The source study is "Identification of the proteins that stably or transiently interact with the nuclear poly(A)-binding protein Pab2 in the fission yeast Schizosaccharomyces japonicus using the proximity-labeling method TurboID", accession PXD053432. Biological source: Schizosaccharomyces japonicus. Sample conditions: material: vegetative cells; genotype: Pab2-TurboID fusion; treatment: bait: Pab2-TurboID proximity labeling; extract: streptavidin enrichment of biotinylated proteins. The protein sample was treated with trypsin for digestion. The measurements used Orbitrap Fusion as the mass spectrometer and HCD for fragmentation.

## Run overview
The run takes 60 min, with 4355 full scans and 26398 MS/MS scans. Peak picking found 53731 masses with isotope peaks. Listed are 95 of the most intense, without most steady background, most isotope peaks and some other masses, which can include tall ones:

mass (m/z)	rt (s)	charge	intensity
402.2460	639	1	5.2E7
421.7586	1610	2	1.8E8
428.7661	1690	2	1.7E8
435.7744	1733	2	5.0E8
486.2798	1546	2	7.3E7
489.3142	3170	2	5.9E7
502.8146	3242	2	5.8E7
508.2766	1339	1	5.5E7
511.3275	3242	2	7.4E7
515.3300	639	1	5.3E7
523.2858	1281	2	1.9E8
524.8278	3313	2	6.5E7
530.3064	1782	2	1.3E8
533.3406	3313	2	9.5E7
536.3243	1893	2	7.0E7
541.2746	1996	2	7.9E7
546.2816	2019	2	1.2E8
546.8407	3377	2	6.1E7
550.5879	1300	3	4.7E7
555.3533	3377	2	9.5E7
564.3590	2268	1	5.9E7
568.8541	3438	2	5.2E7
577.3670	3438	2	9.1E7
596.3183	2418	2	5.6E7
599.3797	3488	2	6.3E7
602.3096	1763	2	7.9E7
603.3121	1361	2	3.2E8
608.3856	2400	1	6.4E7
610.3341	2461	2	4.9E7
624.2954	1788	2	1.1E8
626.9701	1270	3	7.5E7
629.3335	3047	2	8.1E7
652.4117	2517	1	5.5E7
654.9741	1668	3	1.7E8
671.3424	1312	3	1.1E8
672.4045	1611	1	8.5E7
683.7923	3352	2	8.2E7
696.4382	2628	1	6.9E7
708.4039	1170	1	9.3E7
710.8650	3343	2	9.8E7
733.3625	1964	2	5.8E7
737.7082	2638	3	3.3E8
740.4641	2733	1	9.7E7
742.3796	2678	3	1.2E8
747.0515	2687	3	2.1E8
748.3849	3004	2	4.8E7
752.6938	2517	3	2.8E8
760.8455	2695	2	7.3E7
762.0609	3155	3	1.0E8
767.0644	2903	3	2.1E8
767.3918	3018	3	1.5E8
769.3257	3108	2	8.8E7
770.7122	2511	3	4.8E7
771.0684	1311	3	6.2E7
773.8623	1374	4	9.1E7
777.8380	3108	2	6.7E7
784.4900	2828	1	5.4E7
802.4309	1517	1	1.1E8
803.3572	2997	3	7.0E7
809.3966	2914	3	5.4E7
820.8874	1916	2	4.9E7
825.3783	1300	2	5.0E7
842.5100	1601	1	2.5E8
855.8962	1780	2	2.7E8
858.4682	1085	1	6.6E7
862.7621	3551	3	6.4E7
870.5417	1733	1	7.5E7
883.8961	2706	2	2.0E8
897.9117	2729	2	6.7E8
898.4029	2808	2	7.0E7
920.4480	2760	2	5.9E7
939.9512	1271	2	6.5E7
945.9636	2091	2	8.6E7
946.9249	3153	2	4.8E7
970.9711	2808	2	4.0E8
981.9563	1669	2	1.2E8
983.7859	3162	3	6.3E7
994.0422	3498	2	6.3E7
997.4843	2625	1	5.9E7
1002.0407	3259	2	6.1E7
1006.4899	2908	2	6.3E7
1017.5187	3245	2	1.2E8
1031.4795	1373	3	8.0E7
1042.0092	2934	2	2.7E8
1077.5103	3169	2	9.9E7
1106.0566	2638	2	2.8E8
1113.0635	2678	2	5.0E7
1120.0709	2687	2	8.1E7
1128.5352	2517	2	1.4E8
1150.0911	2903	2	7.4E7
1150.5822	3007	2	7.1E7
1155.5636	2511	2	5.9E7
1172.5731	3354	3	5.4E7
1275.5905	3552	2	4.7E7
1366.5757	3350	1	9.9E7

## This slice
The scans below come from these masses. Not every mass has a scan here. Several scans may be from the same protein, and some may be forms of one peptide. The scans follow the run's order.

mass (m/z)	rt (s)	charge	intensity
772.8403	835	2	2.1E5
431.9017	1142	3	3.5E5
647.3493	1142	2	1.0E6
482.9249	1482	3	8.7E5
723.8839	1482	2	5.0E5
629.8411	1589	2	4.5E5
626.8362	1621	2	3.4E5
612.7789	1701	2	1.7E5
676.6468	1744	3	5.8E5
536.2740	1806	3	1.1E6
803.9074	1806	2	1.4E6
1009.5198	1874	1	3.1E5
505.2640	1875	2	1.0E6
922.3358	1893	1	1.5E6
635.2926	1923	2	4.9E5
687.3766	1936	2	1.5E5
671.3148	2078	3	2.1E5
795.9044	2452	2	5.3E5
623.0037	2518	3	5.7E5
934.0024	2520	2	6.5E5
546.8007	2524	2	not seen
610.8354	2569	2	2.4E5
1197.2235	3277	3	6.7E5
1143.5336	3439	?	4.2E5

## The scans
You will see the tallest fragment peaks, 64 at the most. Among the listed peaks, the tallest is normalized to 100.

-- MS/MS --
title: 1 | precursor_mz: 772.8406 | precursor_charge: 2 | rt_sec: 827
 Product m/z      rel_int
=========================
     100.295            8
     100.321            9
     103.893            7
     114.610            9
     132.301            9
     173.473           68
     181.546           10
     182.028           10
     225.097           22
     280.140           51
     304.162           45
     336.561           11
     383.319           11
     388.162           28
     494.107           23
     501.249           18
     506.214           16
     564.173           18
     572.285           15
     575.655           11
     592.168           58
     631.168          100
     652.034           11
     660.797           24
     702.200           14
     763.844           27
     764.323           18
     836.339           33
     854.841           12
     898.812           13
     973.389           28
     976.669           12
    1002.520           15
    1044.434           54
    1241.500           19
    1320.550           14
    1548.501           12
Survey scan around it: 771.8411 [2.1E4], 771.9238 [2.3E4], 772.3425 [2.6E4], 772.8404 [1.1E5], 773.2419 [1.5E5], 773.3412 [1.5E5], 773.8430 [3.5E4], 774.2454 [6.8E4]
Best hit: SHYLAHTNDSDER, 98%
Protein: Uncharacterized protein (SJAG_00625, B6JW55)
Ion assignments: 225.097 b2; 304.162 y2; 388.162 b3; 501.249 b4; 506.214 y4; 572.285 b5; 660.797 y11++; 763.844 p-H2O++; 764.323 p-NH3++; 836.339 y7; 973.389 y8; 1044.434 y9; 1241.500 b11

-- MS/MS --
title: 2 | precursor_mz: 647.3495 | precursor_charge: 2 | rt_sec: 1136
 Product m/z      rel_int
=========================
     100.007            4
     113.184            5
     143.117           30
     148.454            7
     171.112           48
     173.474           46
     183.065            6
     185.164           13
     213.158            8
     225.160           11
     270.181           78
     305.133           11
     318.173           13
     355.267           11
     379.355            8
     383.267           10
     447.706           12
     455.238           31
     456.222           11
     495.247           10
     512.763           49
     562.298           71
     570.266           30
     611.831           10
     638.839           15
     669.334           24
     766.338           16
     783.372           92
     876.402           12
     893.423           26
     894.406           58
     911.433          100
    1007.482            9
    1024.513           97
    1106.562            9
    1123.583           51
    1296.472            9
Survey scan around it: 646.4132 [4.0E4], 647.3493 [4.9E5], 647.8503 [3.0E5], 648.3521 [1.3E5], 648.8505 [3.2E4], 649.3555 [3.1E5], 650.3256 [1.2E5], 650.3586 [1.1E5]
Best hit: AVVLQNVDHGNK, 99%
Protein: 60S ribosomal protein L27 (rpl27b, B6K179)
Ion assignments: 143.117 a2; 171.112 b2; 185.164 int. VL-CO; 213.158 int. VL; 270.181 b3; 318.173 y3; 383.267 b4; 447.706 y8-NH3++; 455.238 y4; 456.222 y8++; 512.763 y9++; 562.298 y10++; 570.266 y5; 611.831 y11++; 638.839 p-NH3++; 669.334 y6; 766.338 y7-NH3; 783.372 y7; 893.423 y8-H2O; 894.406 y8-NH3; 911.433 y8; 1007.482 y9-NH3; 1024.513 y9; 1106.562 y10-NH3; 1123.583 y10

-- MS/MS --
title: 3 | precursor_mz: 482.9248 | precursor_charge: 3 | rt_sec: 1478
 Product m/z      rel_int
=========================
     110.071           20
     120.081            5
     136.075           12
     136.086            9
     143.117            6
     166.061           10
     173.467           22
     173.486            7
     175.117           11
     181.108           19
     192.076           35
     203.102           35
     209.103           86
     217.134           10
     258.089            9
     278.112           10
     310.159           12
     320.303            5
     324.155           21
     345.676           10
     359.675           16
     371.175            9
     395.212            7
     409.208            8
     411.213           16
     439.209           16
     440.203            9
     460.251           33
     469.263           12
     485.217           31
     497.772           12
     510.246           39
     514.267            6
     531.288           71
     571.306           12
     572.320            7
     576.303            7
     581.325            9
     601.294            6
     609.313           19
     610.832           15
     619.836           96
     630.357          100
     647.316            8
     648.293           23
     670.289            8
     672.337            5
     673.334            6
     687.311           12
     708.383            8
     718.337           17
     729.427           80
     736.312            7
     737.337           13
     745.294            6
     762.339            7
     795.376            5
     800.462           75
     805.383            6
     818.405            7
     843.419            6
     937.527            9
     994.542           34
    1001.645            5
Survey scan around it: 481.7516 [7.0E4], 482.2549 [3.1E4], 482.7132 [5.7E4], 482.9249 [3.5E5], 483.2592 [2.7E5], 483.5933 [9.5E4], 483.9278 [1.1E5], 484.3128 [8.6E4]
Best hit: AHPFGHAVVAGVER, 99%
Protein: 60S ribosomal protein L27 (rpl27b, B6K179)
Ion assignments: 110.071 imm. H; 120.081 imm. F; 175.117 y1; 181.108 a2; 209.103 b2; 324.155 b6++; 359.675 b7++; 409.208 b8++; 439.209 int. HPFG; 460.251 y4; 469.263 y9++; 497.772 y10++; 510.246 b5; 514.267 y5-NH3; 531.288 y5; 571.306 y11++; 609.313 int. PFGHAV; 610.832 y12-H2O++; 619.836 y12++; 630.357 y6; 718.337 b7; 729.427 y7; 800.462 y8; 937.527 y9; 994.542 y10

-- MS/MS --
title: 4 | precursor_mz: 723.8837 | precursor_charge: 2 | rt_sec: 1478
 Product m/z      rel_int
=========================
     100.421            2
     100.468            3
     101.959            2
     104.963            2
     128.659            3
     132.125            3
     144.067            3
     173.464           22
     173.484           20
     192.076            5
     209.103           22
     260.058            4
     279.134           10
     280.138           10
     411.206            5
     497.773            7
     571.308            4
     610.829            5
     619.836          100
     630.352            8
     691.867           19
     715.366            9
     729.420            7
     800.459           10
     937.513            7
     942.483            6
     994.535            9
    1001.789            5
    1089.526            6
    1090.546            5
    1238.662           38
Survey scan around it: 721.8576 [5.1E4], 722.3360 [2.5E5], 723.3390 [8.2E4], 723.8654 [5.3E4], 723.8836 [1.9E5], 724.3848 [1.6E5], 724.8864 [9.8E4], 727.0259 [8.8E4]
Same neutral mass as scan 3, at another charge and at about the same time. Shared peaks include that scan's y6, y7, y8, y9, y10, y10++, y11++ and y12++.
Best hit: AHPFGHAVVAGVER, 99%
Protein: 60S ribosomal protein L27 (rpl27b, B6K179)
Ion assignments: 209.103 b2; 497.773 y10++; 571.308 y11++; 610.829 y12-H2O++; 619.836 y12++; 630.352 y6; 715.366 p-NH3++; 729.420 y7; 800.459 y8; 937.513 y9; 994.535 y10; 1238.662 y12

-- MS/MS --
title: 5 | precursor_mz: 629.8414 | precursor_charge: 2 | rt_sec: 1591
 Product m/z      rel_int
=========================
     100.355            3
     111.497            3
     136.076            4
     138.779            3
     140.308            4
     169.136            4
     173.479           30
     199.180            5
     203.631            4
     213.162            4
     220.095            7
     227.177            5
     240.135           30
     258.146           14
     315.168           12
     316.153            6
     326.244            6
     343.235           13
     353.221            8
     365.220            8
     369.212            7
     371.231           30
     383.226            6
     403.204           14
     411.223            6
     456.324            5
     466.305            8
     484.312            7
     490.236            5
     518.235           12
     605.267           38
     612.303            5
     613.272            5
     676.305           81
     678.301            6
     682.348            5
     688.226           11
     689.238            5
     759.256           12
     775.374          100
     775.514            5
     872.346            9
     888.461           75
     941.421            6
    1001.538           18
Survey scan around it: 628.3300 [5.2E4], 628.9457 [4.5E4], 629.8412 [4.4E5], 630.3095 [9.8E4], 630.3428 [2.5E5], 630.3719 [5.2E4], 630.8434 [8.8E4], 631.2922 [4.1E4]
Best hit: GTVIIVASDNNR, 99%
Protein: UTP--glucose-1-phosphate uridylyltransferase (fyu1, B6JXG2)
Ion assignments: 199.180 int. II-CO; 213.162 int. VI; 227.177 int. II; 240.135 b3-H2O; 258.146 b3; 326.244 int. VII; 343.235 a4; 353.221 b4-H2O; 371.231 b4; 403.204 y3; 456.324 a5; 466.305 b5-H2O; 484.312 b5; 518.235 y4; 605.267 y5; 676.305 y6; 775.374 y7; 888.461 y8; 1001.538 y9

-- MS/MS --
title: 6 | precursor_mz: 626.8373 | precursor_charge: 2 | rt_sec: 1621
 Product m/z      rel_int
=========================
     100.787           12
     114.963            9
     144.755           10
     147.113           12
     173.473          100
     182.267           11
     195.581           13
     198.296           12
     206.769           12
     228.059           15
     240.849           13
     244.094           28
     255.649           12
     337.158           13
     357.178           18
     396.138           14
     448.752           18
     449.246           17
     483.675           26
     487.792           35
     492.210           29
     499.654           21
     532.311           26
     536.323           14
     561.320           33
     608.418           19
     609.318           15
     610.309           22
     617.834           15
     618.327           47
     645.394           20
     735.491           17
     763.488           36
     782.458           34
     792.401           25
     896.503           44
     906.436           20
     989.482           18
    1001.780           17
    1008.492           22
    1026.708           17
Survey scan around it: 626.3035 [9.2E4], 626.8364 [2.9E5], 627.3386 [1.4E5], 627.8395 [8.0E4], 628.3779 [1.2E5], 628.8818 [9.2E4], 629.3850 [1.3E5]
Best hit: NELNHLANTVK, 99%
Protein: UTP--glucose-1-phosphate uridylyltransferase (fyu1, B6JXG2)
Ion assignments: 147.113 y1; 244.094 b2; 357.178 b3; 448.752 y8++; 532.311 y5; 617.834 p-H2O++; 618.327 p-NH3++; 645.394 y6; 782.458 y7; 792.401 b7; 896.503 y8; 906.436 b8; 989.482 b9-H2O

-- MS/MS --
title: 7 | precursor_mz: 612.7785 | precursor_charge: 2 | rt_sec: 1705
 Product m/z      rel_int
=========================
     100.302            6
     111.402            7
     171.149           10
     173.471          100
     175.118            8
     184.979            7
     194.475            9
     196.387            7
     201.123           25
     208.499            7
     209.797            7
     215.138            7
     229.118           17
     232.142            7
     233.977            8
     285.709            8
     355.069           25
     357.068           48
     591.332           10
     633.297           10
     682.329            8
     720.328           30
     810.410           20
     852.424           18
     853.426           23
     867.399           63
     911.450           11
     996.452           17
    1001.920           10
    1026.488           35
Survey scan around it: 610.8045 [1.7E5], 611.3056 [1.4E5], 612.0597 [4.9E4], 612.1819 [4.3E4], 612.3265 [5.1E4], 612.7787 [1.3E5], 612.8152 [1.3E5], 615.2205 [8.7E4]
Best hit: DLEFSNTADGR, 99%
Protein: Single-stranded DNA binding protein Rim1 (rim1, B6K5I3)
Ion assignments: 175.118 y1; 201.123 a2; 229.118 b2; 232.142 y2; 633.297 y6; 720.328 y7; 867.399 y8; 996.452 y9

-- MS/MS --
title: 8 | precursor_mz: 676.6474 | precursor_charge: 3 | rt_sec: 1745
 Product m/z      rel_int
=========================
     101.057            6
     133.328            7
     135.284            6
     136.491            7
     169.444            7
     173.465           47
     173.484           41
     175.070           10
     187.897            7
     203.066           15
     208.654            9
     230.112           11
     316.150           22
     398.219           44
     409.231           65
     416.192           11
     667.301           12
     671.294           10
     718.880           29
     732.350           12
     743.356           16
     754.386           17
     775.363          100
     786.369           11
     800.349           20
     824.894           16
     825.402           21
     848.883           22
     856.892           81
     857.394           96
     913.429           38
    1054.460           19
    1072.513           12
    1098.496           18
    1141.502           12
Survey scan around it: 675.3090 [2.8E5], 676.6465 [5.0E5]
Best hit: SDLYSINHGQLEM(+15.99)DPHR, 99%
Protein: UTP--glucose-1-phosphate uridylyltransferase (fyu1, B6JXG2)
Ion assignments: 175.070 a2; 203.066 b2; 316.150 b3; 409.231 y3; 671.294 y5; 775.363 y13++; 800.349 y6; 824.894 y14-CH4SO++; 825.402 y14-CH4SO++ M+1; 856.892 y14++; 857.394 y14++ M+1; 913.429 y7; 1098.496 y9

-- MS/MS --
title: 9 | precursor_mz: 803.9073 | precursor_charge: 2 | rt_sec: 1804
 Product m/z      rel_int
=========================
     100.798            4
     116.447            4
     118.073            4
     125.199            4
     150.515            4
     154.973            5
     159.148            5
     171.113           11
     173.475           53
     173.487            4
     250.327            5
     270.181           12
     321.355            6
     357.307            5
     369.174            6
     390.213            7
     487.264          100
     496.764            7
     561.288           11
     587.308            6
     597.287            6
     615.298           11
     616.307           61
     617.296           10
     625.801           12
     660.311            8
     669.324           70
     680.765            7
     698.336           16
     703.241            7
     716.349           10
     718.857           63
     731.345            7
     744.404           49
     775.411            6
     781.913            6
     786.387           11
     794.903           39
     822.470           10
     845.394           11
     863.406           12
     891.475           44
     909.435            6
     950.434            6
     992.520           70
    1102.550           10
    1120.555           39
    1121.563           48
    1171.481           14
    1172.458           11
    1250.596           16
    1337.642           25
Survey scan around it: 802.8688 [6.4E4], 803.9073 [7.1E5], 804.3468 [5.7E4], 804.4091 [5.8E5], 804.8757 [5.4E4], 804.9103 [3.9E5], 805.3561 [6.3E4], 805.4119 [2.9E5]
Best hit: GLVSEETFKEPSQR, 99%
Protein: 60S ribosomal protein L27 (rpl27b, B6K179)
Ion assignments: 171.113 b2; 270.181 b3; 390.213 y3; 487.264 y4; 496.764 y8++; 561.288 y9++; 587.308 a6; 597.287 b6-H2O; 615.298 b6; 616.307 y5; 617.296 y10-NH3++; 625.801 y10++; 660.311 y11-H2O++; 669.324 y11++; 698.336 b7-H2O; 716.349 b7; 718.857 y12++; 744.404 y6; 794.903 p-H2O++; 891.475 y7; 992.520 y8; 1102.550 b10-H2O; 1120.555 b10; 1121.563 y9; 1250.596 y10; 1337.642 y11

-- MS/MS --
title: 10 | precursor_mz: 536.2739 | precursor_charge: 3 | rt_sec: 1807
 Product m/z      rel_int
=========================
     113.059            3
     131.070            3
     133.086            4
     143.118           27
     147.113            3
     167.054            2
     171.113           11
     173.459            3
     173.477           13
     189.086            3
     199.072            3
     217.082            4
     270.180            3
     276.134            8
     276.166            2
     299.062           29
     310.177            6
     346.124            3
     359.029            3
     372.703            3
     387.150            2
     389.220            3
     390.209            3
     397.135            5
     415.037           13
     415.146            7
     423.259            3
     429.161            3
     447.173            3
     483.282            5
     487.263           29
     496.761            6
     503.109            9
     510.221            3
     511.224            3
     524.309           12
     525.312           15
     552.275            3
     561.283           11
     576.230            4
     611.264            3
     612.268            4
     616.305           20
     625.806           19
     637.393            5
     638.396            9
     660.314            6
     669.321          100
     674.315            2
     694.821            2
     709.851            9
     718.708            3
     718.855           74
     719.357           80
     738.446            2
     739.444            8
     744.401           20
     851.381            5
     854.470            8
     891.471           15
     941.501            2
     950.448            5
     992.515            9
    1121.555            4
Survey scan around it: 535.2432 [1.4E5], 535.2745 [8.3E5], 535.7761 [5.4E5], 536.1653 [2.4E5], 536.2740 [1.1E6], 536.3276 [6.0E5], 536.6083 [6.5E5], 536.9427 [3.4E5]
The same neutral mass as scan 9, at another charge and at about the same time. Recurring here: scan 9's y7, y8, y8++, y9, y9++, y10++, y11++ and y12++.
Best hit: GLVSEETFKEPSQR, 99%
Protein: 60S ribosomal protein L27 (rpl27b, B6K179)
Ion assignments: 143.118 a2; 171.113 b2; 189.086 int. SE-CO; 199.072 int. SE-H2O; 217.082 int. SE; 270.180 b3; 346.124 int. SEE; 372.703 y6++; 390.209 y3; 447.173 int. SEET; 487.263 y4; 496.761 y8++; 561.283 y9++; 616.305 y5; 625.806 y10++; 660.314 y11-H2O++; 669.321 y11++; 709.851 y12-H2O++; 718.855 y12++; 719.357 y12++ M+1; 744.401 y6; 891.471 y7; 992.515 y8; 1121.555 y9

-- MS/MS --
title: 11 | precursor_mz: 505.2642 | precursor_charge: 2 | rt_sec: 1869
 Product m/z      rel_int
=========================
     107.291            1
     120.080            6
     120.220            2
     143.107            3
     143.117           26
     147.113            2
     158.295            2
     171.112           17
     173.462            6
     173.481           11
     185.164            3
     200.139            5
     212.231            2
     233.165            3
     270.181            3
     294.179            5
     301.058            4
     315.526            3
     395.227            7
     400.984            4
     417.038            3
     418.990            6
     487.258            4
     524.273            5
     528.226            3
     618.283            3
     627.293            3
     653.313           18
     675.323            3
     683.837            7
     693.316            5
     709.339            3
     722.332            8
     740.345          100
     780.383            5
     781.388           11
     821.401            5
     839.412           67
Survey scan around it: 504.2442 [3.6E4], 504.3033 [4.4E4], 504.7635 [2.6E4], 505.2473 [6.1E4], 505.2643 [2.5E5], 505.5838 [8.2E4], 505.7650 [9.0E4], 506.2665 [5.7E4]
Against scan 10, the neutral mass is about 597.29 Da lighter. Recurring here: that scan's b2 and b3. Shifted by that mass: that scan's y6 to 147.113 (y1 here), y7 to 294.179 (y2 here), y8 to 395.227 (y3 here), y9 to 524.273 (y4 here).
Best hit: GLVSEETFK, 99%
Protein: 60S ribosomal protein L27 (rpl27b, B6K179)
Ion assignments: 120.080 imm. F; 143.117 a2; 147.113 y1; 171.112 b2; 270.181 b3; 294.179 y2; 395.227 y3; 524.273 y4; 653.313 y5; 722.332 y6-H2O; 740.345 y6; 821.401 y7-H2O; 839.412 y7

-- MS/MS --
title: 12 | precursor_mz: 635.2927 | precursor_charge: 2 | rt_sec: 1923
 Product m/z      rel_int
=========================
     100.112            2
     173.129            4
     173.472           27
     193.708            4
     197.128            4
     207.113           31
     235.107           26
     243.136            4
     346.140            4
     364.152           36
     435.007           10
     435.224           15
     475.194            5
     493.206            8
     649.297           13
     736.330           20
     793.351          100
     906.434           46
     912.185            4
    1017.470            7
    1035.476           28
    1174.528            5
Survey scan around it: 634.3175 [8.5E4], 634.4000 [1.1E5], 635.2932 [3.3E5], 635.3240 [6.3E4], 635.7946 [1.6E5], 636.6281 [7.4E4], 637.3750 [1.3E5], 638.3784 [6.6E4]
Best hit: SFEIGSGVEGC(+57.02)K, 99%
Protein: Chorismate synthase (aro2, B6K4C9)
Ion assignments: 207.113 a2; 235.107 b2; 346.140 b3-H2O; 364.152 b3; 475.194 y4-H2O; 493.206 y4; 649.297 y6; 736.330 y7; 793.351 y8; 1017.470 y10-H2O; 1035.476 y10

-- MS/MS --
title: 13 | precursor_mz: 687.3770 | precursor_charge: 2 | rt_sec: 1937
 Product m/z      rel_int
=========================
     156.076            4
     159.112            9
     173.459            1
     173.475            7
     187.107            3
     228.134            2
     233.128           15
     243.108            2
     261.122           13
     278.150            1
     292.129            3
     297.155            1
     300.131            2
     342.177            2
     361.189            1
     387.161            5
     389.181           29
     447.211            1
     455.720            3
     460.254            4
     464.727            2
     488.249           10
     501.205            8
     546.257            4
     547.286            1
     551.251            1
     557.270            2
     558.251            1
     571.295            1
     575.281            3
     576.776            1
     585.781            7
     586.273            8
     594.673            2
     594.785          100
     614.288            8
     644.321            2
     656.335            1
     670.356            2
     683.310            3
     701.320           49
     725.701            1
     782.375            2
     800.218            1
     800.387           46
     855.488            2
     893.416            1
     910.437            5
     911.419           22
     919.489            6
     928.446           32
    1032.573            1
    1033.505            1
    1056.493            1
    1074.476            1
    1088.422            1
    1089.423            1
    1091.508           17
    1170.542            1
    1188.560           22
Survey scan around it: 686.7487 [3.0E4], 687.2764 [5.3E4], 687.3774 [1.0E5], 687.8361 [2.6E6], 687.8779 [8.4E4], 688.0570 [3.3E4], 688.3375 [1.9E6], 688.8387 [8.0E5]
Best hit: unidentified

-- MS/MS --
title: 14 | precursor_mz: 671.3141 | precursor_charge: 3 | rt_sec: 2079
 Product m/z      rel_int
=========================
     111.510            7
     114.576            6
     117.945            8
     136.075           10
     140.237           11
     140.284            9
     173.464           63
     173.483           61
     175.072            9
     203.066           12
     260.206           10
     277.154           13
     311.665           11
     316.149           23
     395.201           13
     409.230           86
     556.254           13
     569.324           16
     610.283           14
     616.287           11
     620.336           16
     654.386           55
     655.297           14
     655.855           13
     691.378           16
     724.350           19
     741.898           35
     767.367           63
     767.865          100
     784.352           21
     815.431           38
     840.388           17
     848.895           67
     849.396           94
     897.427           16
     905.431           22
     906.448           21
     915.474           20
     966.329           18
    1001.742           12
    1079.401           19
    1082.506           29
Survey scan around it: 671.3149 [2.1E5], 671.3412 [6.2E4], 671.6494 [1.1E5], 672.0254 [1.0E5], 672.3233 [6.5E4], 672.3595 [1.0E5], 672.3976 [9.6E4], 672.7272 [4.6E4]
Compared with scan 8, the neutral mass is about 16.00 Da lighter. Shared peaks include scan 8's b2, b3 and y3. Moved by the same mass, divided by the ion's charge: scan 8's y5 to 655.297, y6 to 784.352, y7 to 897.427, y9 to 1082.506, y13++ to 767.367.
Best hit: SDLYSINHGQLEMDPHR, 99%
Protein: UTP--glucose-1-phosphate uridylyltransferase (fyu1, B6JXG2)
Ion assignments: 136.075 imm. Y; 175.072 a2; 203.066 b2; 316.149 b3; 409.230 y3; 610.283 y10++; 655.297 y5; 767.367 y13++; 767.865 y13++ M+1; 784.352 y6; 840.388 y14-NH3++; 848.895 y14++; 849.396 y14++ M+1; 897.427 y7; 905.431 y15++; 1082.506 y9

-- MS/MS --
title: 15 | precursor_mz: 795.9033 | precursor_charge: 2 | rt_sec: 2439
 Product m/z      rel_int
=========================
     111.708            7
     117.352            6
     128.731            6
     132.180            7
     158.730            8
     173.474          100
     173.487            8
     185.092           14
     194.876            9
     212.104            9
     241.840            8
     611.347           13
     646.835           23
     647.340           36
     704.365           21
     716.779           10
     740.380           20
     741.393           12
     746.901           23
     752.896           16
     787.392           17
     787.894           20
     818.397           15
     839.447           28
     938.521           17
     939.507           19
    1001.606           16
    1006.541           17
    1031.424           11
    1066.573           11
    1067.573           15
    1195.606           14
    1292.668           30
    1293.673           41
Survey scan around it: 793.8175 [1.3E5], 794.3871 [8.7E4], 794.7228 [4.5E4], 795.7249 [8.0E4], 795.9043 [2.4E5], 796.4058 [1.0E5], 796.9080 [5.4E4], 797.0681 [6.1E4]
Best hit: SPNPEQVVEYSTLK, 99%
Protein: UTP--glucose-1-phosphate uridylyltransferase (fyu1, B6JXG2)
Ion assignments: 185.092 b2; 646.835 y11++; 647.340 y11++ M+1; 740.380 y6; 787.392 p-NH3++; 787.894 p-NH3++ M+1; 839.447 y7; 938.521 y8; 1066.573 y9; 1195.606 y10; 1292.668 y11; 1293.673 y11 M+1

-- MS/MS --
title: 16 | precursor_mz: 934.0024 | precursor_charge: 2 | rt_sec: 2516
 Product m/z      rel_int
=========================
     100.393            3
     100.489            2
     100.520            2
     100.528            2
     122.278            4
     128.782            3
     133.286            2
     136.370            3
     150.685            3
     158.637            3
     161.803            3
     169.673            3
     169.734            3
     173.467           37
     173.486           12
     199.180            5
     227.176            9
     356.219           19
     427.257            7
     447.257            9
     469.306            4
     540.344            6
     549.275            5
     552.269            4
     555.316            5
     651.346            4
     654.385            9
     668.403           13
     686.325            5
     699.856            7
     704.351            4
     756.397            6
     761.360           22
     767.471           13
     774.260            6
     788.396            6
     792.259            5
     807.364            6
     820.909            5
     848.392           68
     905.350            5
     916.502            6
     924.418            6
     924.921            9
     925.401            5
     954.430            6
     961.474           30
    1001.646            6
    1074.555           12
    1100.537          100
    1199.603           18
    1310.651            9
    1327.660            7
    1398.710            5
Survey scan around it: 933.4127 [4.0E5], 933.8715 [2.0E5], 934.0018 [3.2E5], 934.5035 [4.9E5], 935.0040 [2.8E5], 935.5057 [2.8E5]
Best hit: LLEIAQVPSQHVEEFK, 99%
Protein: UTP--glucose-1-phosphate uridylyltransferase (fyu1, B6JXG2)
Ion assignments: 199.180 a2; 227.176 b2; 356.219 b3; 427.257 int. LEIA; 469.306 b4; 540.344 b5; 552.269 y4; 651.346 y5; 668.403 b6; 699.856 y12++; 756.397 y13++; 767.471 b7; 788.396 y6; 820.909 y14++; 1100.537 y9; 1199.603 y10; 1310.651 y11-NH3; 1327.660 y11; 1398.710 y12

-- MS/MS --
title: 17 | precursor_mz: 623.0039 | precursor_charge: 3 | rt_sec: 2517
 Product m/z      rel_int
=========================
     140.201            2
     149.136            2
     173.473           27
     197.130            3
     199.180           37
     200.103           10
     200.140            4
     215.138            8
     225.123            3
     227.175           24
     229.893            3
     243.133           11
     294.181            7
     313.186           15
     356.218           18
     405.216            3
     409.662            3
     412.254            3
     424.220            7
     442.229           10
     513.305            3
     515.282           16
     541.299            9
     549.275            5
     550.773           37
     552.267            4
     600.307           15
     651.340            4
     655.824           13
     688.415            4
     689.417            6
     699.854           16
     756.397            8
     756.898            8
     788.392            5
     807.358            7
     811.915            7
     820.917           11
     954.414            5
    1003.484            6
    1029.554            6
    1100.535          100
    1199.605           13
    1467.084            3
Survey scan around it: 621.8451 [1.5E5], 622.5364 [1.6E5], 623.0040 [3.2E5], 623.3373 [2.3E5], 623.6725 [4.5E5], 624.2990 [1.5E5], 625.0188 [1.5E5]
The same neutral mass as scan 16, at another charge and at about the same time. The peaks in common include scan 16's y4, y5, y6, y9, y10, y12++, y13++ and y14++.
Best hit: LLEIAQVPSQHVEEFK, 99%
Protein: UTP--glucose-1-phosphate uridylyltransferase (fyu1, B6JXG2)
Ion assignments: 197.130 int. VP; 199.180 a2; 200.103 int. AQ; 215.138 int. LE-CO; 225.123 int. LE-H2O; 227.175 b2; 243.133 int. LE; 294.181 y2; 313.186 int. IAQ; 356.218 b3; 405.216 y3-H2O; 412.254 int. IAQV; 442.229 int. EIAQ; 549.275 int. PSQHV; 550.773 y9++; 552.267 y4; 600.307 y10++; 651.340 y5; 655.824 y11-NH3++; 699.854 y12++; 756.397 y13++; 756.898 y13++ M+1; 788.392 y6; 811.915 y14-H2O++; 820.917 y14++; 1003.484 y8; 1100.535 y9; 1199.605 y10

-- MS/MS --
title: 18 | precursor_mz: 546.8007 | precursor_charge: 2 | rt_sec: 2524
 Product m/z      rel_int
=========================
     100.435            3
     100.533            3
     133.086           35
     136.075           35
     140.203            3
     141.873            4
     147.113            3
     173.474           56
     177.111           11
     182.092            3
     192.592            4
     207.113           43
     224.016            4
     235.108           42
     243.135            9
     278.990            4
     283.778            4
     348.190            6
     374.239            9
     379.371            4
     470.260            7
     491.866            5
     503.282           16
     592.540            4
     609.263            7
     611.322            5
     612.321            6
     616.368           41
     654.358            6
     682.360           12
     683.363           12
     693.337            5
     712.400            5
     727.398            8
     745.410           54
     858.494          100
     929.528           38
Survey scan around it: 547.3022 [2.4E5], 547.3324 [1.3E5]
Best hit: YALELENLK, 99%
Protein: 60S ribosomal protein L27 (rpl27b, B6K179)
Ion assignments: 136.075 imm. Y; 147.113 y1; 207.113 a2; 235.108 b2; 243.135 int. LE; 348.190 b3; 374.239 y3; 470.260 int. LENL; 503.282 y4; 616.368 y5; 727.398 y6-H2O; 745.410 y6; 858.494 y7; 929.528 y8

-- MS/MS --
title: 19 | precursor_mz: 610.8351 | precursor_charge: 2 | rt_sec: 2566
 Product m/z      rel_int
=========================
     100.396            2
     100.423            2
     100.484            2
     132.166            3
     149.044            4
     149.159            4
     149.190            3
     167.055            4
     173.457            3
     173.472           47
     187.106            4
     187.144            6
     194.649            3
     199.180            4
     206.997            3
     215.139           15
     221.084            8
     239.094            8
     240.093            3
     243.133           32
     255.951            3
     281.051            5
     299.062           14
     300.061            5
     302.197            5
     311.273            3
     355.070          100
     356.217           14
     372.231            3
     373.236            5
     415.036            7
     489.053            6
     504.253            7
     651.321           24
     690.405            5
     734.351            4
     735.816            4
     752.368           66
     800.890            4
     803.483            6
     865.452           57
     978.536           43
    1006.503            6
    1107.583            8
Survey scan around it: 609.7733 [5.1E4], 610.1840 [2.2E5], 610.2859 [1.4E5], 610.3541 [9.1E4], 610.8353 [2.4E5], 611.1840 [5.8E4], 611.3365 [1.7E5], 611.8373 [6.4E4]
Best hit: IEILTFNQSR, 99%
Protein: UTP--glucose-1-phosphate uridylyltransferase (fyu1, B6JXG2)
Ion assignments: 215.139 a2; 243.133 b2; 356.217 b3; 504.253 y4; 651.321 y5; 734.351 y6-H2O; 752.368 y6; 865.452 y7; 978.536 y8; 1107.583 y9

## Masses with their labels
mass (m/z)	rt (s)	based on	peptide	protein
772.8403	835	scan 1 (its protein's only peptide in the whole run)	SHYLAHTNDSDER	Uncharacterized protein (B6JW55) (rests on one peptide)
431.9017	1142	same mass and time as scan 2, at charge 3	AVVLQNVDHGNK	rpl27b
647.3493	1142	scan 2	AVVLQNVDHGNK	rpl27b
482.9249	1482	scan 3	AHPFGHAVVAGVER	rpl27b
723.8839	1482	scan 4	AHPFGHAVVAGVER	rpl27b
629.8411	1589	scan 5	GTVIIVASDNNR	fyu1
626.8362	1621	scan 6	NELNHLANTVK	fyu1
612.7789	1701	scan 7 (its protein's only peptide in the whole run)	DLEFSNTADGR	rim1 (rests on one peptide)
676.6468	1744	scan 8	SDLYSINHGQLEM(+15.99)DPHR	fyu1
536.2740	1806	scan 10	GLVSEETFKEPSQR	rpl27b
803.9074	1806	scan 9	GLVSEETFKEPSQR	rpl27b
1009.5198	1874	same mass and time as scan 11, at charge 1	GLVSEETFK	rpl27b
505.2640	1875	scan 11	GLVSEETFK	rpl27b
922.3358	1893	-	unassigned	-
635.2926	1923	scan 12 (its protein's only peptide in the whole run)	SFEIGSGVEGC(+57.02)K	aro2 (rests on one peptide)
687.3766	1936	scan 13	unassigned	-
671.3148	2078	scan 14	SDLYSINHGQLEMDPHR	fyu1
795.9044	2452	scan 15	SPNPEQVVEYSTLK	fyu1
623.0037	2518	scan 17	LLEIAQVPSQHVEEFK	fyu1
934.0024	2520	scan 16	LLEIAQVPSQHVEEFK	fyu1
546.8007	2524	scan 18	YALELENLK	rpl27b
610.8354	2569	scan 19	IEILTFNQSR	fyu1
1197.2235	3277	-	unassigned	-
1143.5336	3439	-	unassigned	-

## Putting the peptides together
- Scans 2, 3, 4, 9, 10, 11 and 18: 5 peptides of 60S ribosomal protein L27 (rpl27b, B6K179). These scans cover residues 23-48 and 85-107 of its 136 residues.
- Scans 5, 6, 8, 14, 15, 16, 17 and 19: 6 peptides of UTP--glucose-1-phosphate uridylyltransferase (fyu1, B6JXG2). These scans cover residues 36-46, 85-98, 185-194, 299-314, 404-420 and 472-483 of its 506 residues.